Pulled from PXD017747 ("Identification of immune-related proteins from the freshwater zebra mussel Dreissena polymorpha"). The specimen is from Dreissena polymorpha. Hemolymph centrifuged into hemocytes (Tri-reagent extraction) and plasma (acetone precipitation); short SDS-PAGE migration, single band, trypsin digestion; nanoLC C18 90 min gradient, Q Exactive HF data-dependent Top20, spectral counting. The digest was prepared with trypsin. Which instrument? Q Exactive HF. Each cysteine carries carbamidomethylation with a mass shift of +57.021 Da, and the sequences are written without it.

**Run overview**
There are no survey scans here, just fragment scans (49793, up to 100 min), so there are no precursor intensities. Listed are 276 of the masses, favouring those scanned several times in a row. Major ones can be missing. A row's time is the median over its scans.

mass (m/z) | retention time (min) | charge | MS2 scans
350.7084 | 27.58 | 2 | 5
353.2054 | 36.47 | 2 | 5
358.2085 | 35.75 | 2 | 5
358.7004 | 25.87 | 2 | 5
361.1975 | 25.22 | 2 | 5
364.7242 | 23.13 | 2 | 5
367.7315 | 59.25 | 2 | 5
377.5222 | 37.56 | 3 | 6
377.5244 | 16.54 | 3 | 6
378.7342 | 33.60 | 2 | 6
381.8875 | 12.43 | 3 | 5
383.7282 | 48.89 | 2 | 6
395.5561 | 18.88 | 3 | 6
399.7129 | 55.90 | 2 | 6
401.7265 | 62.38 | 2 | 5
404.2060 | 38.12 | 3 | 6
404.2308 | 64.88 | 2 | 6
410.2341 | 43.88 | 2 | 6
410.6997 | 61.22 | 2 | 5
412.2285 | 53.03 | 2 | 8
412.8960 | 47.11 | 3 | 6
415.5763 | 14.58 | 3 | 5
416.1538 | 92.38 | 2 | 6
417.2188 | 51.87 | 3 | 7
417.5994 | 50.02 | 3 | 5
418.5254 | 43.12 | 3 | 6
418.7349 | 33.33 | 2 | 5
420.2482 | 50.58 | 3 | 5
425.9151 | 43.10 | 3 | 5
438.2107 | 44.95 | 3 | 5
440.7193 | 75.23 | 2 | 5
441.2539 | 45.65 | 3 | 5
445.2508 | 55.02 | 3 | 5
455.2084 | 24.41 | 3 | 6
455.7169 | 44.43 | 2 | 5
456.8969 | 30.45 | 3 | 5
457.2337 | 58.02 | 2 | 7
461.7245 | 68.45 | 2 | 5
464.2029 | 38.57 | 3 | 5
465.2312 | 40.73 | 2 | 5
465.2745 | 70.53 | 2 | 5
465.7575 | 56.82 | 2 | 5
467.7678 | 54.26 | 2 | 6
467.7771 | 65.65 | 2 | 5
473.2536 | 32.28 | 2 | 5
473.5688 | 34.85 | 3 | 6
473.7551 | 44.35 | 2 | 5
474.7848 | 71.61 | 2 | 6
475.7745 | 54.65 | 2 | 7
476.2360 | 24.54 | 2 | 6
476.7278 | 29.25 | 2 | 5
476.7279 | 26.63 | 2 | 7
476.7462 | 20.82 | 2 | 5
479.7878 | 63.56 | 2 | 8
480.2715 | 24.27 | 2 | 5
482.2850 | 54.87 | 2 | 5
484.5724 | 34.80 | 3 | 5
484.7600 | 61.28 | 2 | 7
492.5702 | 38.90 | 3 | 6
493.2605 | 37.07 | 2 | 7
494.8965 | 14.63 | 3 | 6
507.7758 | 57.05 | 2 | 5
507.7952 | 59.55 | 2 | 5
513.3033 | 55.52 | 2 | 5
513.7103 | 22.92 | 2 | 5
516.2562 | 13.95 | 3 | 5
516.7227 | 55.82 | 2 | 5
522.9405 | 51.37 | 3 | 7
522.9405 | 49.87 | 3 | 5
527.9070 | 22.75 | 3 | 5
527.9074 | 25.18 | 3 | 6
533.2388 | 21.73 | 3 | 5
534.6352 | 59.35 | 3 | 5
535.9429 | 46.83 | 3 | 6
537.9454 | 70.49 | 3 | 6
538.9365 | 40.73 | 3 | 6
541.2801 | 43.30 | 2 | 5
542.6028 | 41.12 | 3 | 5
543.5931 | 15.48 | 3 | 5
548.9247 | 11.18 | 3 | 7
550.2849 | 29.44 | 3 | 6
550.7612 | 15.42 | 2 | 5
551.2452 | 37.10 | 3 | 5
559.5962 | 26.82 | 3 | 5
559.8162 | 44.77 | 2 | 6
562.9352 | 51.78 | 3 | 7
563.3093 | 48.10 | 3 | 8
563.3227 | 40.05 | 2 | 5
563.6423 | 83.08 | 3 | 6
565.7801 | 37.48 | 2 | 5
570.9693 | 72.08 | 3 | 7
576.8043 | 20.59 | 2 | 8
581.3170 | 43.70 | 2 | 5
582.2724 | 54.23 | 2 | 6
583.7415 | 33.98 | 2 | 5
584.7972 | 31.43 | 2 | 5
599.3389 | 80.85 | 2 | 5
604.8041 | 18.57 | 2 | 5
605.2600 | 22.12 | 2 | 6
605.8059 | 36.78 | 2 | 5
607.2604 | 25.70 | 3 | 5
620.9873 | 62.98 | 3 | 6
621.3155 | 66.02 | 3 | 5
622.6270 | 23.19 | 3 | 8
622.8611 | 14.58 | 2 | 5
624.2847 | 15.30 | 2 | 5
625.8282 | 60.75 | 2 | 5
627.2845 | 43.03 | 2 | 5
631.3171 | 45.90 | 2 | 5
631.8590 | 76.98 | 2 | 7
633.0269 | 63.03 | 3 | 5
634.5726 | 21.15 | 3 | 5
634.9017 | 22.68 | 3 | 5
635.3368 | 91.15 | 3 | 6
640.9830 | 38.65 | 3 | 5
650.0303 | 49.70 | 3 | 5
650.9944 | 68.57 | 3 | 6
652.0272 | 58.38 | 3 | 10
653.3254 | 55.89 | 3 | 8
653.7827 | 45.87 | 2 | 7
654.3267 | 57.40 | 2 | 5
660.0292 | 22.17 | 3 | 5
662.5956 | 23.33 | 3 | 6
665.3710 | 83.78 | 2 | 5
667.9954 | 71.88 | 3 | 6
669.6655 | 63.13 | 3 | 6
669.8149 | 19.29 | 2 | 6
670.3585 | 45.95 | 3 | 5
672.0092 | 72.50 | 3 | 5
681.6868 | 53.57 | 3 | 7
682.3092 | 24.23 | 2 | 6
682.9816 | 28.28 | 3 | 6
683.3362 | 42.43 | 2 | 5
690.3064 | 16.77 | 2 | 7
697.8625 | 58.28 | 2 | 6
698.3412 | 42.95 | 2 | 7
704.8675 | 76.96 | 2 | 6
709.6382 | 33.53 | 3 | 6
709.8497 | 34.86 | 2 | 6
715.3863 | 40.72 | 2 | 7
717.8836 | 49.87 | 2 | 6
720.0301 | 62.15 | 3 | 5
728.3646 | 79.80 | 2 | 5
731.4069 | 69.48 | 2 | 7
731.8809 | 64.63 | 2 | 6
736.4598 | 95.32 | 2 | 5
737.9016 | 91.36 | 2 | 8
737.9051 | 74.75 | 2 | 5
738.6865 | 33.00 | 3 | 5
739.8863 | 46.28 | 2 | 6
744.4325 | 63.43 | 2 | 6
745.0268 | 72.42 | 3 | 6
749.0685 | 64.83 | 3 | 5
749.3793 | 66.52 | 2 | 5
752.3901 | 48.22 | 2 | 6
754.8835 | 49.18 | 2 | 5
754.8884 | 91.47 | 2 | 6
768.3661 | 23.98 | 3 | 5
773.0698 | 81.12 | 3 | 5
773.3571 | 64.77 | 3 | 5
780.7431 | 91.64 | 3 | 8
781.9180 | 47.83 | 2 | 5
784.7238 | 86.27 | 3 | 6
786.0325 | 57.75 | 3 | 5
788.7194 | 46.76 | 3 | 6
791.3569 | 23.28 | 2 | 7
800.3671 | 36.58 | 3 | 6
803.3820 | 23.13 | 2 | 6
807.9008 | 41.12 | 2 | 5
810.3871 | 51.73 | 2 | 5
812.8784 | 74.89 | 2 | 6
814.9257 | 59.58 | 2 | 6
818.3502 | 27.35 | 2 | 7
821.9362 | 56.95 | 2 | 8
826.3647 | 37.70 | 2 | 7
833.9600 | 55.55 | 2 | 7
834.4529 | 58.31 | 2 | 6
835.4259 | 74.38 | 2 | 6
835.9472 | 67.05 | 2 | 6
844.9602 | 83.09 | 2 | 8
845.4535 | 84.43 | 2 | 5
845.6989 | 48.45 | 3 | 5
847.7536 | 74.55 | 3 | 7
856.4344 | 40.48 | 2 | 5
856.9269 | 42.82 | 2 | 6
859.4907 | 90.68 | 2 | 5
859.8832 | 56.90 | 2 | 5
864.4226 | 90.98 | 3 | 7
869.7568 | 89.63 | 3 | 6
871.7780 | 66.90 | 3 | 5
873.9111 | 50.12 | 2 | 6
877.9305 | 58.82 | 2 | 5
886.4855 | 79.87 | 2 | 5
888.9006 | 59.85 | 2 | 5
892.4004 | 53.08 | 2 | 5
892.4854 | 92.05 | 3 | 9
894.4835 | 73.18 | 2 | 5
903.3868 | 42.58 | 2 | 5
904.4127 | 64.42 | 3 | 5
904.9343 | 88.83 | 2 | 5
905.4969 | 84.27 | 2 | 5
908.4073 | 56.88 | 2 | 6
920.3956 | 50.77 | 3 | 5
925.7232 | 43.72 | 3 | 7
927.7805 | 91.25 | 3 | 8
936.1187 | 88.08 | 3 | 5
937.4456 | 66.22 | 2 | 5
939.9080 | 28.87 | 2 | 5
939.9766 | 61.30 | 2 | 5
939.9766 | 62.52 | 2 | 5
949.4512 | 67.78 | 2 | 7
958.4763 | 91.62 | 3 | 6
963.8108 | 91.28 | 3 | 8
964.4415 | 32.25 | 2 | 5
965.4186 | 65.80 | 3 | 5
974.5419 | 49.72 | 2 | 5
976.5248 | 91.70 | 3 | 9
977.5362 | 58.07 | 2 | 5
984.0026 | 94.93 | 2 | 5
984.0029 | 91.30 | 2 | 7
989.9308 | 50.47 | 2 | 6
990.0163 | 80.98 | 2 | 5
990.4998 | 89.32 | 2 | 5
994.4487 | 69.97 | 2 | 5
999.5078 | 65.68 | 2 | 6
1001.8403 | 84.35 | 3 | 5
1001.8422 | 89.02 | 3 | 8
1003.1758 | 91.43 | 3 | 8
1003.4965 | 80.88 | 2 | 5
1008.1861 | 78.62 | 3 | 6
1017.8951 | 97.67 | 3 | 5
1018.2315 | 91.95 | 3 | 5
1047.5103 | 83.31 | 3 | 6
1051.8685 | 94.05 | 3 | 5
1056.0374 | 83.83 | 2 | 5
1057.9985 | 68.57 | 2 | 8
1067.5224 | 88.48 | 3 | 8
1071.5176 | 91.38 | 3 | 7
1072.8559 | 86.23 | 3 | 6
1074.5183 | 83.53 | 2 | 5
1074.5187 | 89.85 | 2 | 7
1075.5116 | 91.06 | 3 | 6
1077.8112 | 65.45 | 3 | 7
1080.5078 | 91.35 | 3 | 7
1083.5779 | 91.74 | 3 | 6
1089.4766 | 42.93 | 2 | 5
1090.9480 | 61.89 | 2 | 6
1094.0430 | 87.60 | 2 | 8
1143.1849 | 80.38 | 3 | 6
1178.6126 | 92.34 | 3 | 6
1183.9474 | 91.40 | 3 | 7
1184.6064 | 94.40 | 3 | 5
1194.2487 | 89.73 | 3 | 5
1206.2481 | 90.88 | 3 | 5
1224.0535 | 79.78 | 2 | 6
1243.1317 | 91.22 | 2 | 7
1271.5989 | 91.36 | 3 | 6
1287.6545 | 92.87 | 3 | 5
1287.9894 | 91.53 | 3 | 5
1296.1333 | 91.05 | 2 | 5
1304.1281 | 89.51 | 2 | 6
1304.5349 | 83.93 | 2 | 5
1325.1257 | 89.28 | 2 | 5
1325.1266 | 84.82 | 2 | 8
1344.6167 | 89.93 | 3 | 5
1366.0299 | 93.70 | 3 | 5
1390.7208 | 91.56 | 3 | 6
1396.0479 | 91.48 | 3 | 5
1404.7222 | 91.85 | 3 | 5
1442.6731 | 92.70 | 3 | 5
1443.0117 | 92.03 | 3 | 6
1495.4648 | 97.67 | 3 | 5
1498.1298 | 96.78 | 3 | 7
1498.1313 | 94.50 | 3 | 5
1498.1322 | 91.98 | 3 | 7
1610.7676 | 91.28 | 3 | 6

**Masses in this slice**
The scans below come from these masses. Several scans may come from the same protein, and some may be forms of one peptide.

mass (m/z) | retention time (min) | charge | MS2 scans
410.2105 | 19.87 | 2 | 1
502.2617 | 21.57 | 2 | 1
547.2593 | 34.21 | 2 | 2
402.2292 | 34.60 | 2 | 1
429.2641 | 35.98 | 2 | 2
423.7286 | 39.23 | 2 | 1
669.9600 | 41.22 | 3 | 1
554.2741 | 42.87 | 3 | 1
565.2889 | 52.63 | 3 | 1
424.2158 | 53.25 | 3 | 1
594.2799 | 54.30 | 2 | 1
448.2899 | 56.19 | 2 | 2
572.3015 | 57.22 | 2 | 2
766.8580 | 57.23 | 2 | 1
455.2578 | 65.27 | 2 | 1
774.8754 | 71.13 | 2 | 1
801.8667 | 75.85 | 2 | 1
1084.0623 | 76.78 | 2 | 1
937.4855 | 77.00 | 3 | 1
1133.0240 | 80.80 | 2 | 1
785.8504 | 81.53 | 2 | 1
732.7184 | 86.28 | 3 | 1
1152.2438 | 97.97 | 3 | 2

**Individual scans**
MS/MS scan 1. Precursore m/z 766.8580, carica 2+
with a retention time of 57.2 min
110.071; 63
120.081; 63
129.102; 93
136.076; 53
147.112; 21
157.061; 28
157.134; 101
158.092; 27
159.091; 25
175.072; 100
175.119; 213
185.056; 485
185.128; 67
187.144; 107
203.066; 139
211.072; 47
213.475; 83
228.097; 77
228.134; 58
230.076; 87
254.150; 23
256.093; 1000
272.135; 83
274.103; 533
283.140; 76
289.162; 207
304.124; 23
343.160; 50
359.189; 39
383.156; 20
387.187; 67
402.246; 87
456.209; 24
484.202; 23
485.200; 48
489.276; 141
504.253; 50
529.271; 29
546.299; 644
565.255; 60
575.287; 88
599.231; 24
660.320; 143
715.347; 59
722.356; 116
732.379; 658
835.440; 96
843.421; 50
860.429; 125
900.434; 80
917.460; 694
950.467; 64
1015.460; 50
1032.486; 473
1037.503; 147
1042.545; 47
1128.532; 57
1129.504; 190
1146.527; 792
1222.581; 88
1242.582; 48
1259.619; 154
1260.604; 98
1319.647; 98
Annotated peaks:
mz,ion
175.119,y1 +R
289.162,y2 +N
402.246,y3 +I
489.276,y4 +S
546.299,y5 +G
732.379,y6 +W
860.429,y7 +Q
917.460,y8 +G
1032.486,y9 +D
1146.527,y10 +N
1259.619,y11 +L
203.066,b2 +DS
274.103,b3 +A
387.187,b4 +L
158.092,y1-NH3
272.135,y2-NH3
529.271,y5-NH3
715.347,y6-NH3
900.434,y8-NH3
1015.460,y9-NH3
1129.504,y10-NH3
565.255,y10-NH3(2+)
1242.582,y11-NH3
185.056,b2-H2O
256.093,b3-H2O
484.202,b5-NH3
599.231,b6-NH3
175.072,a2
157.134,int. AL-CO
185.128,int. AL
228.134,int. LN
230.076,int. ND
343.160,int. LND
159.091,W immonium
Sequence: DSALNDGQWGSINR
P(correct): 99%

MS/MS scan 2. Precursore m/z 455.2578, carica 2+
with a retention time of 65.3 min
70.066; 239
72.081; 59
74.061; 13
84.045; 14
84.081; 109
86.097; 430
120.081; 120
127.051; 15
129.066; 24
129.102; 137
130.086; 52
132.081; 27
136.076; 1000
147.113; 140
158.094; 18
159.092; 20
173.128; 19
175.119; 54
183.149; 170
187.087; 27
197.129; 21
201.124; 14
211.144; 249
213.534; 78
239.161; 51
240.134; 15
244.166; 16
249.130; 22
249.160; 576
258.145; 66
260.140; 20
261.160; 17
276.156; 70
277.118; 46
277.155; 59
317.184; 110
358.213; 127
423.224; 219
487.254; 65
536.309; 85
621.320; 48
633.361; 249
Annotated peaks:
mz,ion
147.113,y1 +K
276.156,y2 +E
423.224,y3 +F
536.309,y4 +L
633.361,y5 +P
317.184,y5(2+)
277.155,b2 +YL
129.102,y1-H2O
130.086,y1-NH3
258.145,y2-H2O
249.160,a2
183.149,int. LP-CO
211.144,int. LP
261.160,int. LF
277.118,int. FE
358.213,int. PLF
487.254,int. PLFE
70.066,P immonium
84.045,E-H2O immonium
84.081,K-NH3 immonium
86.097,L/I immonium
120.081,F immonium
136.076,Y immonium
Sequence: YLPLFEK
P(correct): 95%

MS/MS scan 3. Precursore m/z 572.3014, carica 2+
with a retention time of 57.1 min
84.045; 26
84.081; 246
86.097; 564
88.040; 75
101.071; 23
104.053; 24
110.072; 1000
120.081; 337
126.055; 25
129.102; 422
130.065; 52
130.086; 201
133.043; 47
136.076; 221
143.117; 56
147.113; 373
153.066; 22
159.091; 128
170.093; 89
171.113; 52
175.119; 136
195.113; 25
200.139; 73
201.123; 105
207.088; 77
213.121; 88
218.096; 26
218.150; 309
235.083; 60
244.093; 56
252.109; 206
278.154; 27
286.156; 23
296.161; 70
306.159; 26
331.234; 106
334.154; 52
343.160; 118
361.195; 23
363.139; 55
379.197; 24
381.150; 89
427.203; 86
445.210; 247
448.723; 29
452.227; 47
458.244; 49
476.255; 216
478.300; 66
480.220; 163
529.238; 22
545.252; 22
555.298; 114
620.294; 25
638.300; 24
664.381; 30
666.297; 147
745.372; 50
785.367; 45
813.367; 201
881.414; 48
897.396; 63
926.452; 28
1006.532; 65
Annotated peaks:
mz,ion
147.113,y1 +K
218.150,y2 +A
331.234,y3 +L
478.300,y4 +F
664.381,y5 +W
1006.532,y8 +NEV
252.109,b2 +HN
381.150,b3 +E
480.220,b4 +V
666.297,b5 +W
813.367,b6 +F
926.452,b7 +L
129.102,y1-H2O
130.086,y1-NH3
200.139,y2-H2O
201.123,y2-NH3
235.083,b2-NH3
363.139,b3-H2O
452.227,a4
638.300,a5
785.367,a6
244.093,int. NE
286.156,int. VW
306.159,int. WF-CO
334.154,int. WF
343.160,int. NEV
529.238,int. NEVW
84.045,E-H2O immonium
84.081,K-NH3 immonium
86.097,L/I immonium
110.072,H immonium
120.081,F immonium
159.091,W immonium
Sequence: HNEVWFLAK
P(correct): 99%

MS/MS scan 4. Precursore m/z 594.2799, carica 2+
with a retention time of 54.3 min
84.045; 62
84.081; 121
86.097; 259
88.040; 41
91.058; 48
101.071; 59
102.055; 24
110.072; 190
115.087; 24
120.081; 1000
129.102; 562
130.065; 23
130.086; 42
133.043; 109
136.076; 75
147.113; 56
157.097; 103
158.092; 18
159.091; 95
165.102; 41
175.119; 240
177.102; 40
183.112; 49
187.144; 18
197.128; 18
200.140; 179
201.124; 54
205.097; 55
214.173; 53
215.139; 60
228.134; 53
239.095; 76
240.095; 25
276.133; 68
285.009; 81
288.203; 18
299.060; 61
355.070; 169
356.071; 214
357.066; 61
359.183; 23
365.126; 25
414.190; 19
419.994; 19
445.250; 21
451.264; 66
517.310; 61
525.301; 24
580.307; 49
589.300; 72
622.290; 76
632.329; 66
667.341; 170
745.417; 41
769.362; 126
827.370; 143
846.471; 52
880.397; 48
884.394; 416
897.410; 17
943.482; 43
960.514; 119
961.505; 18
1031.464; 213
Annotated peaks:
mz,ion
175.119,y1 +R
288.203,y2 +I
451.264,y3 +Y
580.307,y4 +E
667.341,y5 +S
827.370,y6 +C
414.190,y6(2+)
884.394,y7 +G
1031.464,y8 +F
157.097,b2 +GV
158.092,y1-NH3
129.102,a2
177.102,int. FG-CO
205.097,int. FG
365.126,int. FGC
84.045,E-H2O immonium
86.097,L/I immonium
102.055,E immonium
120.081,F immonium
133.043,C(cam) immonium
136.076,Y immonium
Sequence: GVFGCSEYIR
P(correct): 99%
Apparently also in the isolation window: NLNTLDLAGTR (2+), giving b2 228.134, y5 517.310, y7 745.417, y8 846.471, y9 960.514

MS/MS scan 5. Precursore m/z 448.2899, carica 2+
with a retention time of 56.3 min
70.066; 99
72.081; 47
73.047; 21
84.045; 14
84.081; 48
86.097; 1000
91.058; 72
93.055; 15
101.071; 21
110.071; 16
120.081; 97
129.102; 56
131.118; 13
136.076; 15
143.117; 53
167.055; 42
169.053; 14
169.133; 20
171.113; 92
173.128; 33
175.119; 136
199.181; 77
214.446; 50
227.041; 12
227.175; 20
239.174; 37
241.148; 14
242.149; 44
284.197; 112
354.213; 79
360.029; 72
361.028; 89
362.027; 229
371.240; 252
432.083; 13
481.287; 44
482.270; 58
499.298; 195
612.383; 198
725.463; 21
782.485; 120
Annotated peaks:
mz,ion
175.119,y1 +R
371.240,y3 +PV
499.298,y4 +Q
612.383,y5 +L
725.463,y6 +L
782.485,y7 +G
171.113,b2 +LG
284.197,b3 +L
354.213,y3-NH3
481.287,y4-H2O
482.270,y4-NH3
143.117,a2
199.181,int. LL-CO
227.175,int. LL
242.149,int. LQ
70.066,P immonium
72.081,V immonium
84.045,Q-NH3 immonium
86.097,L/I immonium
101.071,Q immonium
Sequence: LGLLQPVR
P(correct): 99%

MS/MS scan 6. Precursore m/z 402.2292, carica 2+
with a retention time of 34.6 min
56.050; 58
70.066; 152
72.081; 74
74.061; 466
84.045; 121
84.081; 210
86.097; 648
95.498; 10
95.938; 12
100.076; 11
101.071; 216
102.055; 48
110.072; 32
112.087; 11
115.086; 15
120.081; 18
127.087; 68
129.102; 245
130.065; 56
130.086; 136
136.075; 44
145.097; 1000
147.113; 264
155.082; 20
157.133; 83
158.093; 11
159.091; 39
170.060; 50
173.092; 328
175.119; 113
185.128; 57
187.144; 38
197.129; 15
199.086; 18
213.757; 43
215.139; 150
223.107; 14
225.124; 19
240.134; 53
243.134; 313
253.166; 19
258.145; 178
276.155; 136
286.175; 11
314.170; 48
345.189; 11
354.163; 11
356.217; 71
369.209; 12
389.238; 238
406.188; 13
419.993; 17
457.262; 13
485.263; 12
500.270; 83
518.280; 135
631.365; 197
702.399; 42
Annotated peaks:
mz,ion
147.113,y1 +K
276.155,y2 +E
389.238,y3 +L
518.280,y4 +E
631.365,y5 +L
702.399,y6 +A
173.092,b2 +TA
286.175,b3 +L
129.102,y1-H2O
130.086,y1-NH3
258.145,y2-H2O
500.270,y4-H2O
155.082,b2-H2O
74.061,a1
145.097,a2
157.133,int. AL-CO
185.128,int. AL
215.139,int. LE-CO
225.124,int. LE-H2O
243.134,int. LE
314.170,int. ALE
356.217,int. LEL
485.263,int. LELE
84.045,E-H2O immonium
84.081,K-NH3 immonium
86.097,L/I immonium
102.055,E immonium
Sequence: TALELEK
P(correct): 98%

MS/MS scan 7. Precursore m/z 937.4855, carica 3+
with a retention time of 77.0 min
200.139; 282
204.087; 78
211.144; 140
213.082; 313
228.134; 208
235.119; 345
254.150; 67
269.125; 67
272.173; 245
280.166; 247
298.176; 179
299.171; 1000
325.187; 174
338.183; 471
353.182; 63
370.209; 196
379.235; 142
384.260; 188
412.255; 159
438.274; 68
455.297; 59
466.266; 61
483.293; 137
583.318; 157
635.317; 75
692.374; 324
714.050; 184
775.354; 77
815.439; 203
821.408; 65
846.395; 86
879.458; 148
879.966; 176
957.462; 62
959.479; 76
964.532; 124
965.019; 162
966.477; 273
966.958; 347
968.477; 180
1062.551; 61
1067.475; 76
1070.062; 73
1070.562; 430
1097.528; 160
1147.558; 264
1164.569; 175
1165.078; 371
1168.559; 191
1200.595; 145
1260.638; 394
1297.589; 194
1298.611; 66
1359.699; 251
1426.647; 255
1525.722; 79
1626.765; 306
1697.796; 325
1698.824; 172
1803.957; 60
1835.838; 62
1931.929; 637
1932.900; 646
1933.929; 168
Annotated peaks:
mz,ion
272.173,y2 +PR
692.374,y6
821.408,y7 +E
968.477,y8 +F
1097.528,y9 +E
1168.559,y10 +A
1297.589,y11 +E
1426.647,y12 +E
1525.722,y13 +V
1626.765,y14 +T
1697.796,y15 +A
1931.929,y17 +PH
966.477,y17(2+)
1164.569,y21(2+)
299.171,b3 +LAN
412.255,b4 +I
483.293,b5 +A
228.134,y4-NH3(2+)
338.183,y6-NH3(2+)
957.462,y17-H2O(2+)
466.266,b5-NH3
384.260,a4
455.297,a5
211.144,int. PL
235.119,int. PH
280.166,int. PLS-H2O
298.176,int. PLS
370.209,int. ANIA
635.317,int. PHATVE
1165.078,y21(2+) 13C
Sequence: LANIAPLSVPHATVEEAEFEGYSIPR
P(correct): 98%

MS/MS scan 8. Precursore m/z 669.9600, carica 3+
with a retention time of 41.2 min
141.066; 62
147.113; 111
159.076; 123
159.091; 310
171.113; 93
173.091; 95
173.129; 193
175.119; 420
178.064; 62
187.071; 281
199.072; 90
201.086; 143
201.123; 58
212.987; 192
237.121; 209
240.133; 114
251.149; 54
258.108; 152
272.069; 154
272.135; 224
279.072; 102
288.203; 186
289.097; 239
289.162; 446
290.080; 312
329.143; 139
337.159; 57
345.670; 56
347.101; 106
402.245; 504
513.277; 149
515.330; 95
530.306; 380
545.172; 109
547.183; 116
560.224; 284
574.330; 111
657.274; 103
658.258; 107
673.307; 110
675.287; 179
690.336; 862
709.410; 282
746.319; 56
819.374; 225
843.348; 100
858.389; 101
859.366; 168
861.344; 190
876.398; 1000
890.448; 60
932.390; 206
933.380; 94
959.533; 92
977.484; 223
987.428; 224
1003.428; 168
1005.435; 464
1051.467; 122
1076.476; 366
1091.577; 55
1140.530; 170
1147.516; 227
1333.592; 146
Annotated peaks:
mz,ion
175.119,y1 +R
289.162,y2 +N
402.245,y3 +I
530.306,y4 +Q
690.336,y5 +C
345.670,y5(2+)
819.374,y6 +E
876.398,y7 +G
1005.435,y8 +E
1076.476,y9 +A
1147.516,y10 +A
1333.592,y11 +W
201.086,b2 +AE
258.108,b3 +G
547.183,b5 +CE
932.390,b8 +KWA
1003.428,b9 +A
272.135,y2-NH3
513.277,y4-NH3
673.307,y5-NH3
337.159,y5-NH3(2+)
858.389,y7-H2O
859.366,y7-NH3
987.428,y8-H2O
657.274,b6-H2O
843.348,b7-H2O
173.091,a2
159.076,int. EG-CO
187.071,int. EG
272.069,int. CE-H2O
289.097,int. CQ
290.080,int. CE
329.143,int. AAEG
347.101,int. EGC
159.091,W immonium
Sequence: AEGCEKWAAEGECQINR
P(correct): 75%

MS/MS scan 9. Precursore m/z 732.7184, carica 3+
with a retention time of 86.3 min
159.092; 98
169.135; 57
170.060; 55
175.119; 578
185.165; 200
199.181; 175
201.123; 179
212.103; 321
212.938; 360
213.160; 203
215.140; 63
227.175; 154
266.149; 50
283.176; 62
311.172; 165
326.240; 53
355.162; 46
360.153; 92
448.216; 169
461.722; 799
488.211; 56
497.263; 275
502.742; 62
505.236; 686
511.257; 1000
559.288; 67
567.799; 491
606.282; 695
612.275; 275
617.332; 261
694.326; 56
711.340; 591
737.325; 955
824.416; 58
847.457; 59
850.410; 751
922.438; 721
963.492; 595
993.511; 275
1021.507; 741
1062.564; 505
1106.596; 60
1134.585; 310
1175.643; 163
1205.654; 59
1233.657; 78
Annotated peaks:
mz,ion
175.119,y1 +R
448.216,y4 +ASD
505.236,y5 +G
606.282,y6 +T
737.325,y7 +M
850.410,y8 +I
963.492,y9 +L
1062.564,y10 +V
1175.643,y11 +I
612.275,b5
711.340,b6 +V
922.438,b8 +PN
461.722,b8(2+)
1021.507,b9 +V
511.257,b9(2+)
1134.585,b10 +I
567.799,b10(2+)
1233.657,b11 +V
617.332,b11(2+)
360.153,y3-NH3
488.211,y5-NH3
502.742,b9-NH3(2+)
559.288,b10-NH3(2+)
993.511,a9
1106.596,a10
185.165,int. VI-CO
199.181,int. LI-CO
212.103,int. PN
213.160,int. VI
227.175,int. LI
311.172,int. VPN
Sequence: QDRPDVPNVIVLIMTGASDR
P(correct): 99%

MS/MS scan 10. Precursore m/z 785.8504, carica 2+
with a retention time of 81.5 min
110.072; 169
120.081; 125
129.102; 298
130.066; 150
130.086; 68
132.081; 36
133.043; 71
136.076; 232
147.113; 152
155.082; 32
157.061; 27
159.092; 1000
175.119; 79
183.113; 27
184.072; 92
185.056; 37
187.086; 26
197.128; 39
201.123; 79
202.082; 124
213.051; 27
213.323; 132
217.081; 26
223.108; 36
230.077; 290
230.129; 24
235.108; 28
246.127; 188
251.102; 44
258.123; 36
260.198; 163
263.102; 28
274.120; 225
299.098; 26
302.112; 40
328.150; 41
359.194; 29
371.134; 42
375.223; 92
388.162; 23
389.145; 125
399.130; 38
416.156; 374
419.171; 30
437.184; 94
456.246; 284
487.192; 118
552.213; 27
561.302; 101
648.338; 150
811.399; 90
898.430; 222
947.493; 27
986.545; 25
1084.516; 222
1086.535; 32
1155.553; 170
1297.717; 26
Annotated peaks:
mz,ion
147.113,y1 +K
260.198,y2 +L
375.223,y3 +D
561.302,y4 +W
648.338,y5 +S
811.399,y6 +Y
898.430,y7 +S
1084.516,y8 +W
1155.553,y9 +A
230.077,b2 +ND
416.156,b3 +W
487.192,b4 +A
129.102,y1-H2O
130.086,y1-NH3
213.051,b2-NH3
399.130,b3-NH3
202.082,a2
388.162,a3
223.108,int. SY-CO
230.129,int. WA-CO
251.102,int. SY
258.123,int. WA
274.120,int. WS
302.112,int. DW
371.134,int. SWD-H2O
389.145,int. SWD
419.171,int. WSY-H2O
437.184,int. WSY
552.213,int. YSWD
136.076,Y immonium
159.092,W immonium
Sequence: NDWAWSYSWDLK
P(correct): 99%

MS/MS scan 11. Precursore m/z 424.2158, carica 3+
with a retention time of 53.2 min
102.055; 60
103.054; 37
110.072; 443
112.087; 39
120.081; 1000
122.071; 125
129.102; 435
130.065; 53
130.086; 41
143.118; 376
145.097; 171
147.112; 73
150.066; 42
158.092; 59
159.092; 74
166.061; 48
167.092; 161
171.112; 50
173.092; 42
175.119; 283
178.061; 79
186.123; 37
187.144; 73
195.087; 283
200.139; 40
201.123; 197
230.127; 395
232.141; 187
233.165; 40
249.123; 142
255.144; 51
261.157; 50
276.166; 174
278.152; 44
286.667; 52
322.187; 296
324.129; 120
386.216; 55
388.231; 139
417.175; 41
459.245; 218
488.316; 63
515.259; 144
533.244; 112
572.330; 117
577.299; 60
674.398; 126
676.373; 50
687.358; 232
Annotated peaks:
mz,ion
175.119,y1 +R
322.187,y2 +F
459.245,y3 +H
230.127,y3(2+)
572.330,y4 +L
286.667,y4(2+)
687.358,y5 +D
195.087,b2 +GH
324.129,b3 +E
158.092,y1-NH3
278.152,y4-NH3(2+)
167.092,a2
233.165,int. FI-CO
261.157,int. FI
102.055,E immonium
110.072,H immonium
112.087,R-NH3 immonium
120.081,F immonium
Sequence: GHEFIDLHFR
P(correct): 99%

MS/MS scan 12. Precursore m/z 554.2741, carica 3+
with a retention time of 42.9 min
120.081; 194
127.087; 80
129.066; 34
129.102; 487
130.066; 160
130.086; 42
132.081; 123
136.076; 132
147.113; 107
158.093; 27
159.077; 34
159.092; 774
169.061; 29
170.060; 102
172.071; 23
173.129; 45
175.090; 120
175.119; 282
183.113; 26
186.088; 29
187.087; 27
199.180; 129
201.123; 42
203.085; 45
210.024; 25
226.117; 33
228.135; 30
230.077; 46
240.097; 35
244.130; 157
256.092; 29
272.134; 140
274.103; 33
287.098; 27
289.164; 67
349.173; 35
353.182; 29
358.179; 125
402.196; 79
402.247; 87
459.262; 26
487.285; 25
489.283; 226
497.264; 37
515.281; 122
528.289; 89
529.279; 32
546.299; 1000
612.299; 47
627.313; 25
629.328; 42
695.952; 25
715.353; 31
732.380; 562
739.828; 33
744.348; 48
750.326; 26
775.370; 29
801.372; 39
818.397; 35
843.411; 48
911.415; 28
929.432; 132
Compared with scan 1, the neutral mass is about 128.10 Da heavier. Recurring here: that scan's y1, y2, y3, y4, y5 and y6. Moved by the same mass: that scan's b3 to 402.196 (b4 here), b4 to 515.281 (b5 here).
Annotated peaks:
mz,ion
175.119,y1 +R
289.164,y2 +N
402.247,y3 +I
489.283,y4 +S
546.299,y5 +G
732.380,y6 +W
244.130,b2 +KD
402.196,b4 +SA
515.281,b5 +L
629.328,b6 +N
744.348,b7 +D
801.372,b8 +G
929.432,b9 +Q
158.093,y1-NH3
272.134,y2-NH3
528.289,y5-H2O
529.279,y5-NH3
715.353,y6-NH3
358.179,y6-NH3(2+)
843.411,y7-NH3
226.117,b2-H2O
497.264,b5-H2O
612.299,b6-NH3
911.415,b9-H2O
487.285,a5
159.077,int. SA
173.129,int. SI-CO
183.113,int. SI-H2O
186.088,int. GQ
201.123,int. SI
228.135,int. LN
230.077,int. ND
256.092,int. DSA-H2O
274.103,int. DSA
287.098,int. NDG
159.092,W immonium
Sequence: KDSALNDGQWGSINR
P(correct): 99%

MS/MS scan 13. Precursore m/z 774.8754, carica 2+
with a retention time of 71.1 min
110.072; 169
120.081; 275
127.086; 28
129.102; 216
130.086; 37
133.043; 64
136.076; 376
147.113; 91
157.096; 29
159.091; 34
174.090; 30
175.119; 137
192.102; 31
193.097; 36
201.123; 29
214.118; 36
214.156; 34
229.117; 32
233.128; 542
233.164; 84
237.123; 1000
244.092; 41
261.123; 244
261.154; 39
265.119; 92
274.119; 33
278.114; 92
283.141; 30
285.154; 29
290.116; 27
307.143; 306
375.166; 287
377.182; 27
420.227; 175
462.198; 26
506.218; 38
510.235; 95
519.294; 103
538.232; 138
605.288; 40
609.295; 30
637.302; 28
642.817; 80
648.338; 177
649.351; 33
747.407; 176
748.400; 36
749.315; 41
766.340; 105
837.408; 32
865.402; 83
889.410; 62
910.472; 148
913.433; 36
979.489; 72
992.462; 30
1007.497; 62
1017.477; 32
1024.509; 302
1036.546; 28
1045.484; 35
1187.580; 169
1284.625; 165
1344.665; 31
Annotated peaks:
mz,ion
147.113,y1 +K
307.143,y2 +C
420.227,y3 +L
519.294,y4 +V
648.338,y5 +E
747.407,y6 +V
910.472,y7 +Y
1024.509,y8 +N
1187.580,y9 +Y
1284.625,y10 +P
642.817,y10(2+)
265.119,b2 +TY
129.102,y1-H2O
130.086,y1-NH3
290.116,y2-NH3
1007.497,y8-NH3
237.123,a2
201.123,int. VE-CO
229.117,int. VE
233.128,int. YP-CO
261.123,int. YP
278.114,int. YN
375.166,int. PYN
377.182,int. NYV
538.232,int. YPYN
637.302,int. PYNYV
766.340,int. PYNYVE
133.043,C(cam) immonium
136.076,Y immonium
Sequence: TYPYNYVEVLCK
P(correct): 99%

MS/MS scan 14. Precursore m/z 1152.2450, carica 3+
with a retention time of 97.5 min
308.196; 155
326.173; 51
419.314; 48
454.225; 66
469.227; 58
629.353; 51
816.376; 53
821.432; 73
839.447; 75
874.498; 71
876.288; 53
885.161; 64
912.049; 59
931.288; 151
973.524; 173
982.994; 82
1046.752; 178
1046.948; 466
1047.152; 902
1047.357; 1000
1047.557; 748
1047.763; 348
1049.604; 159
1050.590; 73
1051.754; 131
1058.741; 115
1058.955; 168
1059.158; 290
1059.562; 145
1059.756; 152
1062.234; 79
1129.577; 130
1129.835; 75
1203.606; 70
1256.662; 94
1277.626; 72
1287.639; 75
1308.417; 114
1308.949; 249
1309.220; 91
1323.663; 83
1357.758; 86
Annotated peaks: none made
Sequence: not identified

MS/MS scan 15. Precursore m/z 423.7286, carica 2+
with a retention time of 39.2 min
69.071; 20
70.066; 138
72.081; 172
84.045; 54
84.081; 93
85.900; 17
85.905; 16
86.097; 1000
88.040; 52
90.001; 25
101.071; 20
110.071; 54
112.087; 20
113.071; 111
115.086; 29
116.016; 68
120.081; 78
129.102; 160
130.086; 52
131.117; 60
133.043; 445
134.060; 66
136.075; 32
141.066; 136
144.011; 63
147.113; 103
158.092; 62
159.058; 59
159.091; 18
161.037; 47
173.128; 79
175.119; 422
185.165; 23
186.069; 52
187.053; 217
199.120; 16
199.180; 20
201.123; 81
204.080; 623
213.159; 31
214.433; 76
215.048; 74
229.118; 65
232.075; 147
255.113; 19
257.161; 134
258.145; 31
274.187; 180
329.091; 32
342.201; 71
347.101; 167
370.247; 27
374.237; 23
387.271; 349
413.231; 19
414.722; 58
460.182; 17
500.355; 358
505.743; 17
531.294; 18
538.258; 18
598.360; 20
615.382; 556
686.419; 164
Annotated peaks:
mz,ion
175.119,y1 +R
274.187,y2 +V
387.271,y3 +L
500.355,y4 +I
615.382,y5 +D
686.419,y6 +A
232.075,b2 +CA
347.101,b3 +D
460.182,b4 +I
158.092,y1-NH3
257.161,y2-NH3
370.247,y3-NH3
598.360,y5-NH3
329.091,b3-H2O
133.043,a1
204.080,a2
414.722,precursor-H2O(2+)
185.165,int. LV-CO
201.123,int. DI-CO
213.159,int. LV
229.118,int. DI
342.201,int. DIL
72.081,V immonium
86.097,L/I immonium
88.040,D immonium
112.087,R-NH3 immonium
Sequence: CADILVR
P(correct): 99%

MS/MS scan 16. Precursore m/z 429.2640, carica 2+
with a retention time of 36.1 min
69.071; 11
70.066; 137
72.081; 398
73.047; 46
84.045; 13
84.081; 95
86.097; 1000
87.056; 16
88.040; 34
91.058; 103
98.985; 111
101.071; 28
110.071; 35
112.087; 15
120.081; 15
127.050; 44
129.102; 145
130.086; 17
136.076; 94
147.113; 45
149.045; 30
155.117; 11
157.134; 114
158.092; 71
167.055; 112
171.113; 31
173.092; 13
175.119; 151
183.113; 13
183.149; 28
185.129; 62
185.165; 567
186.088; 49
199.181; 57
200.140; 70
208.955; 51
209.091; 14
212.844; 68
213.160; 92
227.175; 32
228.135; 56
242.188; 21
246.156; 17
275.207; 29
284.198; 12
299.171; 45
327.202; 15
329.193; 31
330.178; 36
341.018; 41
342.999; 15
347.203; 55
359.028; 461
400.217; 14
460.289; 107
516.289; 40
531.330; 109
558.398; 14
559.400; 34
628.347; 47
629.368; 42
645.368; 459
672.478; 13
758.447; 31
Annotated peaks:
mz,ion
175.119,y1 +R
246.156,y2 +A
347.203,y3 +T
460.289,y4 +L
531.330,y5 +A
645.368,y6 +N
758.447,y7 +I
213.160,b2 +VI
327.202,b3 +N
158.092,y1-NH3
329.193,y3-H2O
330.178,y3-NH3
628.347,y6-NH3
185.165,a2
157.134,int. AL-CO
173.092,int. TA
185.129,int. AL
186.088,int. NA
200.140,int. IN-CO
228.135,int. IN
299.171,int. INA
400.217,int. NALT
72.081,V immonium
86.097,L/I immonium
87.056,N immonium
112.087,R-NH3 immonium
Sequence: VINALTAR
P(correct): 99%

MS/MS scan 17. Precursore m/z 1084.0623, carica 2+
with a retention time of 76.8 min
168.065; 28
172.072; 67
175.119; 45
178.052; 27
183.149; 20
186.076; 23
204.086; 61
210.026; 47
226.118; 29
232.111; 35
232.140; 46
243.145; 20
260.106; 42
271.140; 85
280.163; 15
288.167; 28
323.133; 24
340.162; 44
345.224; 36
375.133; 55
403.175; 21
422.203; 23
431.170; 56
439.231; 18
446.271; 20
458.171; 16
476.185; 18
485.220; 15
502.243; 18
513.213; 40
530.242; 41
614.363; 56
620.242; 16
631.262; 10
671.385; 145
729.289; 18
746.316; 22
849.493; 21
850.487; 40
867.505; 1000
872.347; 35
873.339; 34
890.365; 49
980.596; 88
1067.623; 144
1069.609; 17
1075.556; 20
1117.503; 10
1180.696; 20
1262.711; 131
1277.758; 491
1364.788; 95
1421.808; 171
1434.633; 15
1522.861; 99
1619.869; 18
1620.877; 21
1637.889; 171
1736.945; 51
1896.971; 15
Annotated peaks:
mz,ion
175.119,y1 +R
232.140,y2 +G
345.224,y3 +L
446.271,y4 +T
614.363,y6 +PA
671.385,y7 +G
867.505,y9 +PV
980.596,y10 +I
1067.623,y11 +S
1180.696,y12 +I
1277.758,y13 +P
1364.788,y14 +S
1421.808,y15 +G
1522.861,y16 +T
1637.889,y17 +D
1736.945,y18 +V
1896.971,y19 +C
172.072,b2 +GN
271.140,b3 +V
431.170,b4 +C
530.242,b5 +V
746.316,b7 +DT
890.365,b9 +GS
849.493,y9-H2O
850.487,y9-NH3
1619.869,y17-H2O
1620.877,y17-NH3
513.213,b5-NH3
729.289,b7-NH3
872.347,b9-H2O
873.339,b9-NH3
243.145,a3
403.175,a4
502.243,a5
1075.556,precursor-NH3(2+)
226.118,int. GPA
232.111,int. VC-CO
260.106,int. VC
375.133,int. CVD
Sequence: GNVCVDTGSPISIPVGPATLGR
P(correct): 99%

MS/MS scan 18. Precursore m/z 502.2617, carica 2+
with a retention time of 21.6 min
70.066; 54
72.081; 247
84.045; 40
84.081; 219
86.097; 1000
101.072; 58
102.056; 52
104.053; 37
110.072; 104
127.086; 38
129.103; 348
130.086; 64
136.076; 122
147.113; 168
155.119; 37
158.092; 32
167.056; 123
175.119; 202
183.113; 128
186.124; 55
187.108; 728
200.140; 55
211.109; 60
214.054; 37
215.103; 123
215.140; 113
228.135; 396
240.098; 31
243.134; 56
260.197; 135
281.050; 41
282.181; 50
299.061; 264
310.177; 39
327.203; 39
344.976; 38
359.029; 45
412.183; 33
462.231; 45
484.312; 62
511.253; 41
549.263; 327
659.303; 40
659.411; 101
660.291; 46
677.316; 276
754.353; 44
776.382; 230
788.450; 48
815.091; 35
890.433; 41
Annotated peaks:
mz,ion
175.119,y1 +R
462.231,y4 +GTE
549.263,y5 +S
677.316,y6 +Q
776.382,y7 +V
890.433,y8 +N
228.135,b2 +LN
327.203,b3 +V
158.092,y1-NH3
660.291,y6-NH3
211.109,b2-NH3
310.177,b3-NH3
200.140,a2
72.081,V immonium
84.045,E-H2O immonium
86.097,L/I immonium
101.072,Q immonium
102.056,E immonium
Sequence: LNVQSGTER
P(correct): 99%

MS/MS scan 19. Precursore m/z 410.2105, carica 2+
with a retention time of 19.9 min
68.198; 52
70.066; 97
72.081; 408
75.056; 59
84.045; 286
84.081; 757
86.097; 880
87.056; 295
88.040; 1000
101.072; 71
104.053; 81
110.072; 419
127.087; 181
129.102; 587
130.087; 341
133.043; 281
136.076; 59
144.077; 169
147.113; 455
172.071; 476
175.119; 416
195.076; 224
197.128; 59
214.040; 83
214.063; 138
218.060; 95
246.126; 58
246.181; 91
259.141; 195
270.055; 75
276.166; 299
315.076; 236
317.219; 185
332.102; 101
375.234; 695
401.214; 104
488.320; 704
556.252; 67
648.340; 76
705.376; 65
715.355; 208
Annotated peaks:
mz,ion
175.119,y1 +R
276.166,y2 +T
375.234,y3 +V
488.320,y4 +I
705.376,y6 +GC
172.071,b2 +NG
332.102,b3 +C
259.141,y2-NH3
315.076,b3-NH3
87.056,a1
144.077,a2
218.060,int. GC
72.081,V immonium
86.097,L/I immonium
133.043,C(cam) immonium
Sequence: NGCIVTR
P(correct): 99%

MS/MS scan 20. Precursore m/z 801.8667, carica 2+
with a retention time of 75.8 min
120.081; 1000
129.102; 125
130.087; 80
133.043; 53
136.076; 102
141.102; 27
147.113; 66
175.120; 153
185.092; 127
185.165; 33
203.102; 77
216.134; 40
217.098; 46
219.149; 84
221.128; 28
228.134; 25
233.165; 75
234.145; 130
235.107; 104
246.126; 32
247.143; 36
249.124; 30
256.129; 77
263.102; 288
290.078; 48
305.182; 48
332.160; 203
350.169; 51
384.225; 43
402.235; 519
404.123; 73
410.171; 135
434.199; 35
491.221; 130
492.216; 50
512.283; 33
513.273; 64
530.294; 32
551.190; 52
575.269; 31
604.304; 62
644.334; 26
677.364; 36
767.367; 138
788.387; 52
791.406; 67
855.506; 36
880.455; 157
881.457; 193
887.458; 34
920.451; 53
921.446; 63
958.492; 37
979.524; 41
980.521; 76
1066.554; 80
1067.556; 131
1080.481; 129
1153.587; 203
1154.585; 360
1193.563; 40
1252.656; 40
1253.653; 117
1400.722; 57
Annotated peaks:
mz,ion
147.113,y1 +K
234.145,y2 +S
305.182,y3 +A
402.235,y4 +P
530.294,y5 +Q
677.364,y6 +F
791.406,y7 +N
920.451,y8 +E
1080.481,y9 +C
1193.563,y10 +L
263.102,b2 +FD
410.171,b3 +F
129.102,y1-H2O
130.087,y1-NH3
216.134,y2-H2O
384.225,y4-H2O
512.283,y5-H2O
513.273,y5-NH3
235.107,a2
256.129,int. PAS
290.078,int. CE
404.123,int. CEN
551.190,int. CENF
120.081,F immonium
133.043,C(cam) immonium
Sequence: FDFLCENFQPASK
P(correct): 99%

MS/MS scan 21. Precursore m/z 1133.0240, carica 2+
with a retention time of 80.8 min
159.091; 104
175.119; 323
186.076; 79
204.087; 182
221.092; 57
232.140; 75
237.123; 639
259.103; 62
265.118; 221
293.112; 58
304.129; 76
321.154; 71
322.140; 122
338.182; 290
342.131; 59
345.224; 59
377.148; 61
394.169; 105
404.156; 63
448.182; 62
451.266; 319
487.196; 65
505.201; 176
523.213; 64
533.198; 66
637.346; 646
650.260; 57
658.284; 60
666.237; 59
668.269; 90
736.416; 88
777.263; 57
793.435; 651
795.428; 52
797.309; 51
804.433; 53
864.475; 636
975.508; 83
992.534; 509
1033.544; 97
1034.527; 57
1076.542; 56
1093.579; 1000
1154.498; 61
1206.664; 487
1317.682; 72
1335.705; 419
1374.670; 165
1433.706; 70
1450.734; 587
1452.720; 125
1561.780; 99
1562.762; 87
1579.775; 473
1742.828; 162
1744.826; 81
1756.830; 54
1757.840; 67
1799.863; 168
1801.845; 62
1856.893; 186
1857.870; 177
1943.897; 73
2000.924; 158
Annotated peaks:
mz,ion
175.119,y1 +R
338.182,y2 +Y
451.266,y3 +L
637.346,y4 +W
736.416,y5 +V
793.435,y6 +G
864.475,y7 +A
992.534,y8 +Q
1093.579,y9 +T
1206.664,y10 +L
1335.705,y11 +E
1450.734,y12 +D
1579.775,y13 +E
1742.828,y14 +Y
1799.863,y15 +G
1856.893,y16 +G
1943.897,y17 +S
2000.924,y18 +G
265.118,b2 +TY
322.140,b3 +G
523.213,b6 +SGG
321.154,y2-NH3
975.508,y8-NH3
1433.706,y12-NH3
1562.762,y13-NH3
304.129,b3-H2O
448.182,b5-H2O
505.201,b6-H2O
668.269,b7-H2O
797.309,b8-H2O
237.123,a2
221.092,int. YG
259.103,int. GSGG
293.112,int. YE
159.091,W immonium
Sequence: TYGSGGYEDELTQAGVWLYR
P(correct): 99%

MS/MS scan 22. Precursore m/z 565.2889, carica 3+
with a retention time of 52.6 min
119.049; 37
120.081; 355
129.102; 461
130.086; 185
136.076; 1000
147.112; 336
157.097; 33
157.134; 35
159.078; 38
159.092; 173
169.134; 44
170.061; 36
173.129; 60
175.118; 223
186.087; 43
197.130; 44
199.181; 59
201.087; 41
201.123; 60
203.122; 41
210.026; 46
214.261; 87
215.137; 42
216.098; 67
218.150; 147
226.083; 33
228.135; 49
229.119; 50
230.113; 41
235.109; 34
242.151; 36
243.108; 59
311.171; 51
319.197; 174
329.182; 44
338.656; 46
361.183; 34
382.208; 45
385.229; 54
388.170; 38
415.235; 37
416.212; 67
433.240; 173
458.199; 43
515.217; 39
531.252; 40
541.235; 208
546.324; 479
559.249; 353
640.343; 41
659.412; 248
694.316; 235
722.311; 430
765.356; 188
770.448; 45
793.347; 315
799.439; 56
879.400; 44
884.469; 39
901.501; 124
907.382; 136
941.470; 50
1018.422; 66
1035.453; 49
Annotated peaks:
mz,ion
147.112,y1 +K
218.150,y2 +A
319.197,y3 +T
433.240,y4 +N
546.324,y5 +L
659.412,y6 +L
458.199,b4
559.249,b5 +T
722.311,b6 +Y
793.347,b7 +A
907.382,b8 +N
1035.453,b9 +Q
129.102,y1-H2O
130.086,y1-NH3
201.123,y2-NH3
416.212,y4-NH3
385.229,y7-H2O(2+)
541.235,b5-H2O
388.170,b7-H2O(2+)
1018.422,b9-NH3
531.252,a5
694.316,a6
765.356,a7
879.400,a8
186.087,int. AN
216.098,int. NT
228.135,int. LN
235.109,int. YA
242.151,int. QL
243.108,int. NQ
311.171,int. LNT-H2O
329.182,int. LNT
136.076,Y immonium
Sequence: DRDATYANQLLNTAK
P(correct): 99%

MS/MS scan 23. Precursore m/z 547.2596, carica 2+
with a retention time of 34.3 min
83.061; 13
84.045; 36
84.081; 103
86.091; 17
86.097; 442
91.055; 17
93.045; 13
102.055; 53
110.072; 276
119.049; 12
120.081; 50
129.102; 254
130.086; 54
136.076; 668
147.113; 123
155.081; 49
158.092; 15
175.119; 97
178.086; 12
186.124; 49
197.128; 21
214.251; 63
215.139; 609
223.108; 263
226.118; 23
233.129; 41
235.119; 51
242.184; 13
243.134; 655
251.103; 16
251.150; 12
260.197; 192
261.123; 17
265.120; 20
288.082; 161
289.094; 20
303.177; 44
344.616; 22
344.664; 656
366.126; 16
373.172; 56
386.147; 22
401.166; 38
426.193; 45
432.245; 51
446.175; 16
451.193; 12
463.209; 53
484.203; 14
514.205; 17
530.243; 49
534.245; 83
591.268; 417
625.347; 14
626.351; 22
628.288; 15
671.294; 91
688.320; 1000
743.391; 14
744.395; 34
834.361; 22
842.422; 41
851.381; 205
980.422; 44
Annotated peaks:
mz,ion
175.119,y1 +R
303.177,y2 +Q
463.209,y3 +C
534.245,y4 +A
591.268,y5 +G
688.320,y6 +P
344.664,y6(2+)
851.381,y7 +Y
426.193,y7(2+)
980.422,y8 +E
243.134,b2 +LE
158.092,y1-NH3
671.294,y6-NH3
834.361,y7-NH3
215.139,a2
155.081,int. PG
226.118,int. PGA
233.129,int. YP-CO
261.123,int. YP
289.094,int. CQ
386.147,int. PGAC
514.205,int. PGACQ
84.045,E-H2O immonium
86.097,L/I immonium
102.055,E immonium
136.076,Y immonium
Sequence: LEYPGACQR
P(correct): 99%

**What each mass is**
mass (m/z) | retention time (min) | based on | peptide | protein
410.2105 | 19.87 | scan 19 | NGCIVTR | Uncharacterized protein (A0A9D4CYZ4)
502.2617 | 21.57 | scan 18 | LNVQSGTER | Ig-like domain-containing protein (A0A9D4BY98)
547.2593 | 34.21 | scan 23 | LEYPGACQR | Uncharacterized protein (A0A9D4MDX9)
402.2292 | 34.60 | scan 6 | TALELEK | Ferritin (A0A9D4KAD2)
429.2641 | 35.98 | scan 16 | VINALTAR | Uncharacterized protein (A0A9D4MDX9)
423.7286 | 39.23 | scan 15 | CADILVR | Tyrosine-protein kinase (A0A9D4CD60)
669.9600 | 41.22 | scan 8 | AEGCEKWAAEGECQINR (uncertain) | -
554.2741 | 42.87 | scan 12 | KDSALNDGQWGSINR | Endoglucanase (A0A9D3YWV0)
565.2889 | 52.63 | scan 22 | DRDATYANQLLNTAK | Endoglucanase (A0A9D3YWV0)
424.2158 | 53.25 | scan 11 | GHEFIDLHFR | non-specific serine/threonine protein kinase (A0A9D3YCQ6)
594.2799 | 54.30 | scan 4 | GVFGCSEYIR | Uncharacterized protein (A0A9D4MH27)
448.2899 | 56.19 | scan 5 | LGLLQPVR | Ig-like domain-containing protein (A0A9D4BY98)
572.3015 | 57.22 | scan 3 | HNEVWFLAK | Heme-binding protein 2 (A0A9D4H5Q2)
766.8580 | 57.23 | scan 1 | DSALNDGQWGSINR | Endoglucanase (A0A9D3YWV0)
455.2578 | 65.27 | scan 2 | YLPLFEK | Nucleosome assembly protein 1-like 1 (A0A9D4RQ98)
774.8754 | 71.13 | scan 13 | TYPYNYVEVLCK | Endoglucanase (A0A9D3YWV0)
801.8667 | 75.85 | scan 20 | FDFLCENFQPASK | Obg-like ATPase 1 (A0A9D4H1F8)
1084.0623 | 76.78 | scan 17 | GNVCVDTGSPISIPVGPATLGR | ATP synthase subunit beta (A0A9D4HJY7)
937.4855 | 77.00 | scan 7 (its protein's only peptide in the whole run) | LANIAPLSVPHATVEEAEFEGYSIPR | Cytochrome P450 (A0A9D4RFM8) (rests on one peptide)
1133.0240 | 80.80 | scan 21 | TYGSGGYEDELTQAGVWLYR | Endoglucanase (A0A9D3YWV0)
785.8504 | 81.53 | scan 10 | NDWAWSYSWDLK | Endoglucanase (A0A9D3YWV0)
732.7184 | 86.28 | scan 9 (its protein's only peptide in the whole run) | QDRPDVPNVIVLIMTGASDR | VWFA domain-containing protein (A0A9D4I4E2) (rests on one peptide)
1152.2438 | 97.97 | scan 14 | no label | -

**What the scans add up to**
- Scans 1, 10, 12, 13, 21 and 22: 6 peptides of Endoglucanase (DPMN_065642, A0A9D3YWV0). These scans cover residues 219-230, 253-267, 390-404, 427-446 and 463-474 of its 668 residues.
- Scans 5 and 18: 2 peptides of Ig-like domain-containing protein (DPMN_072950, A0A9D4BY98). These scans cover residues 237-245 and 322-329 of its 823 residues.
- Scans 16 and 23: 2 peptides of Uncharacterized protein (DPMN_037632, A0A9D4MDX9). These scans cover residues 38-46 and 94-101 of its 142 residues.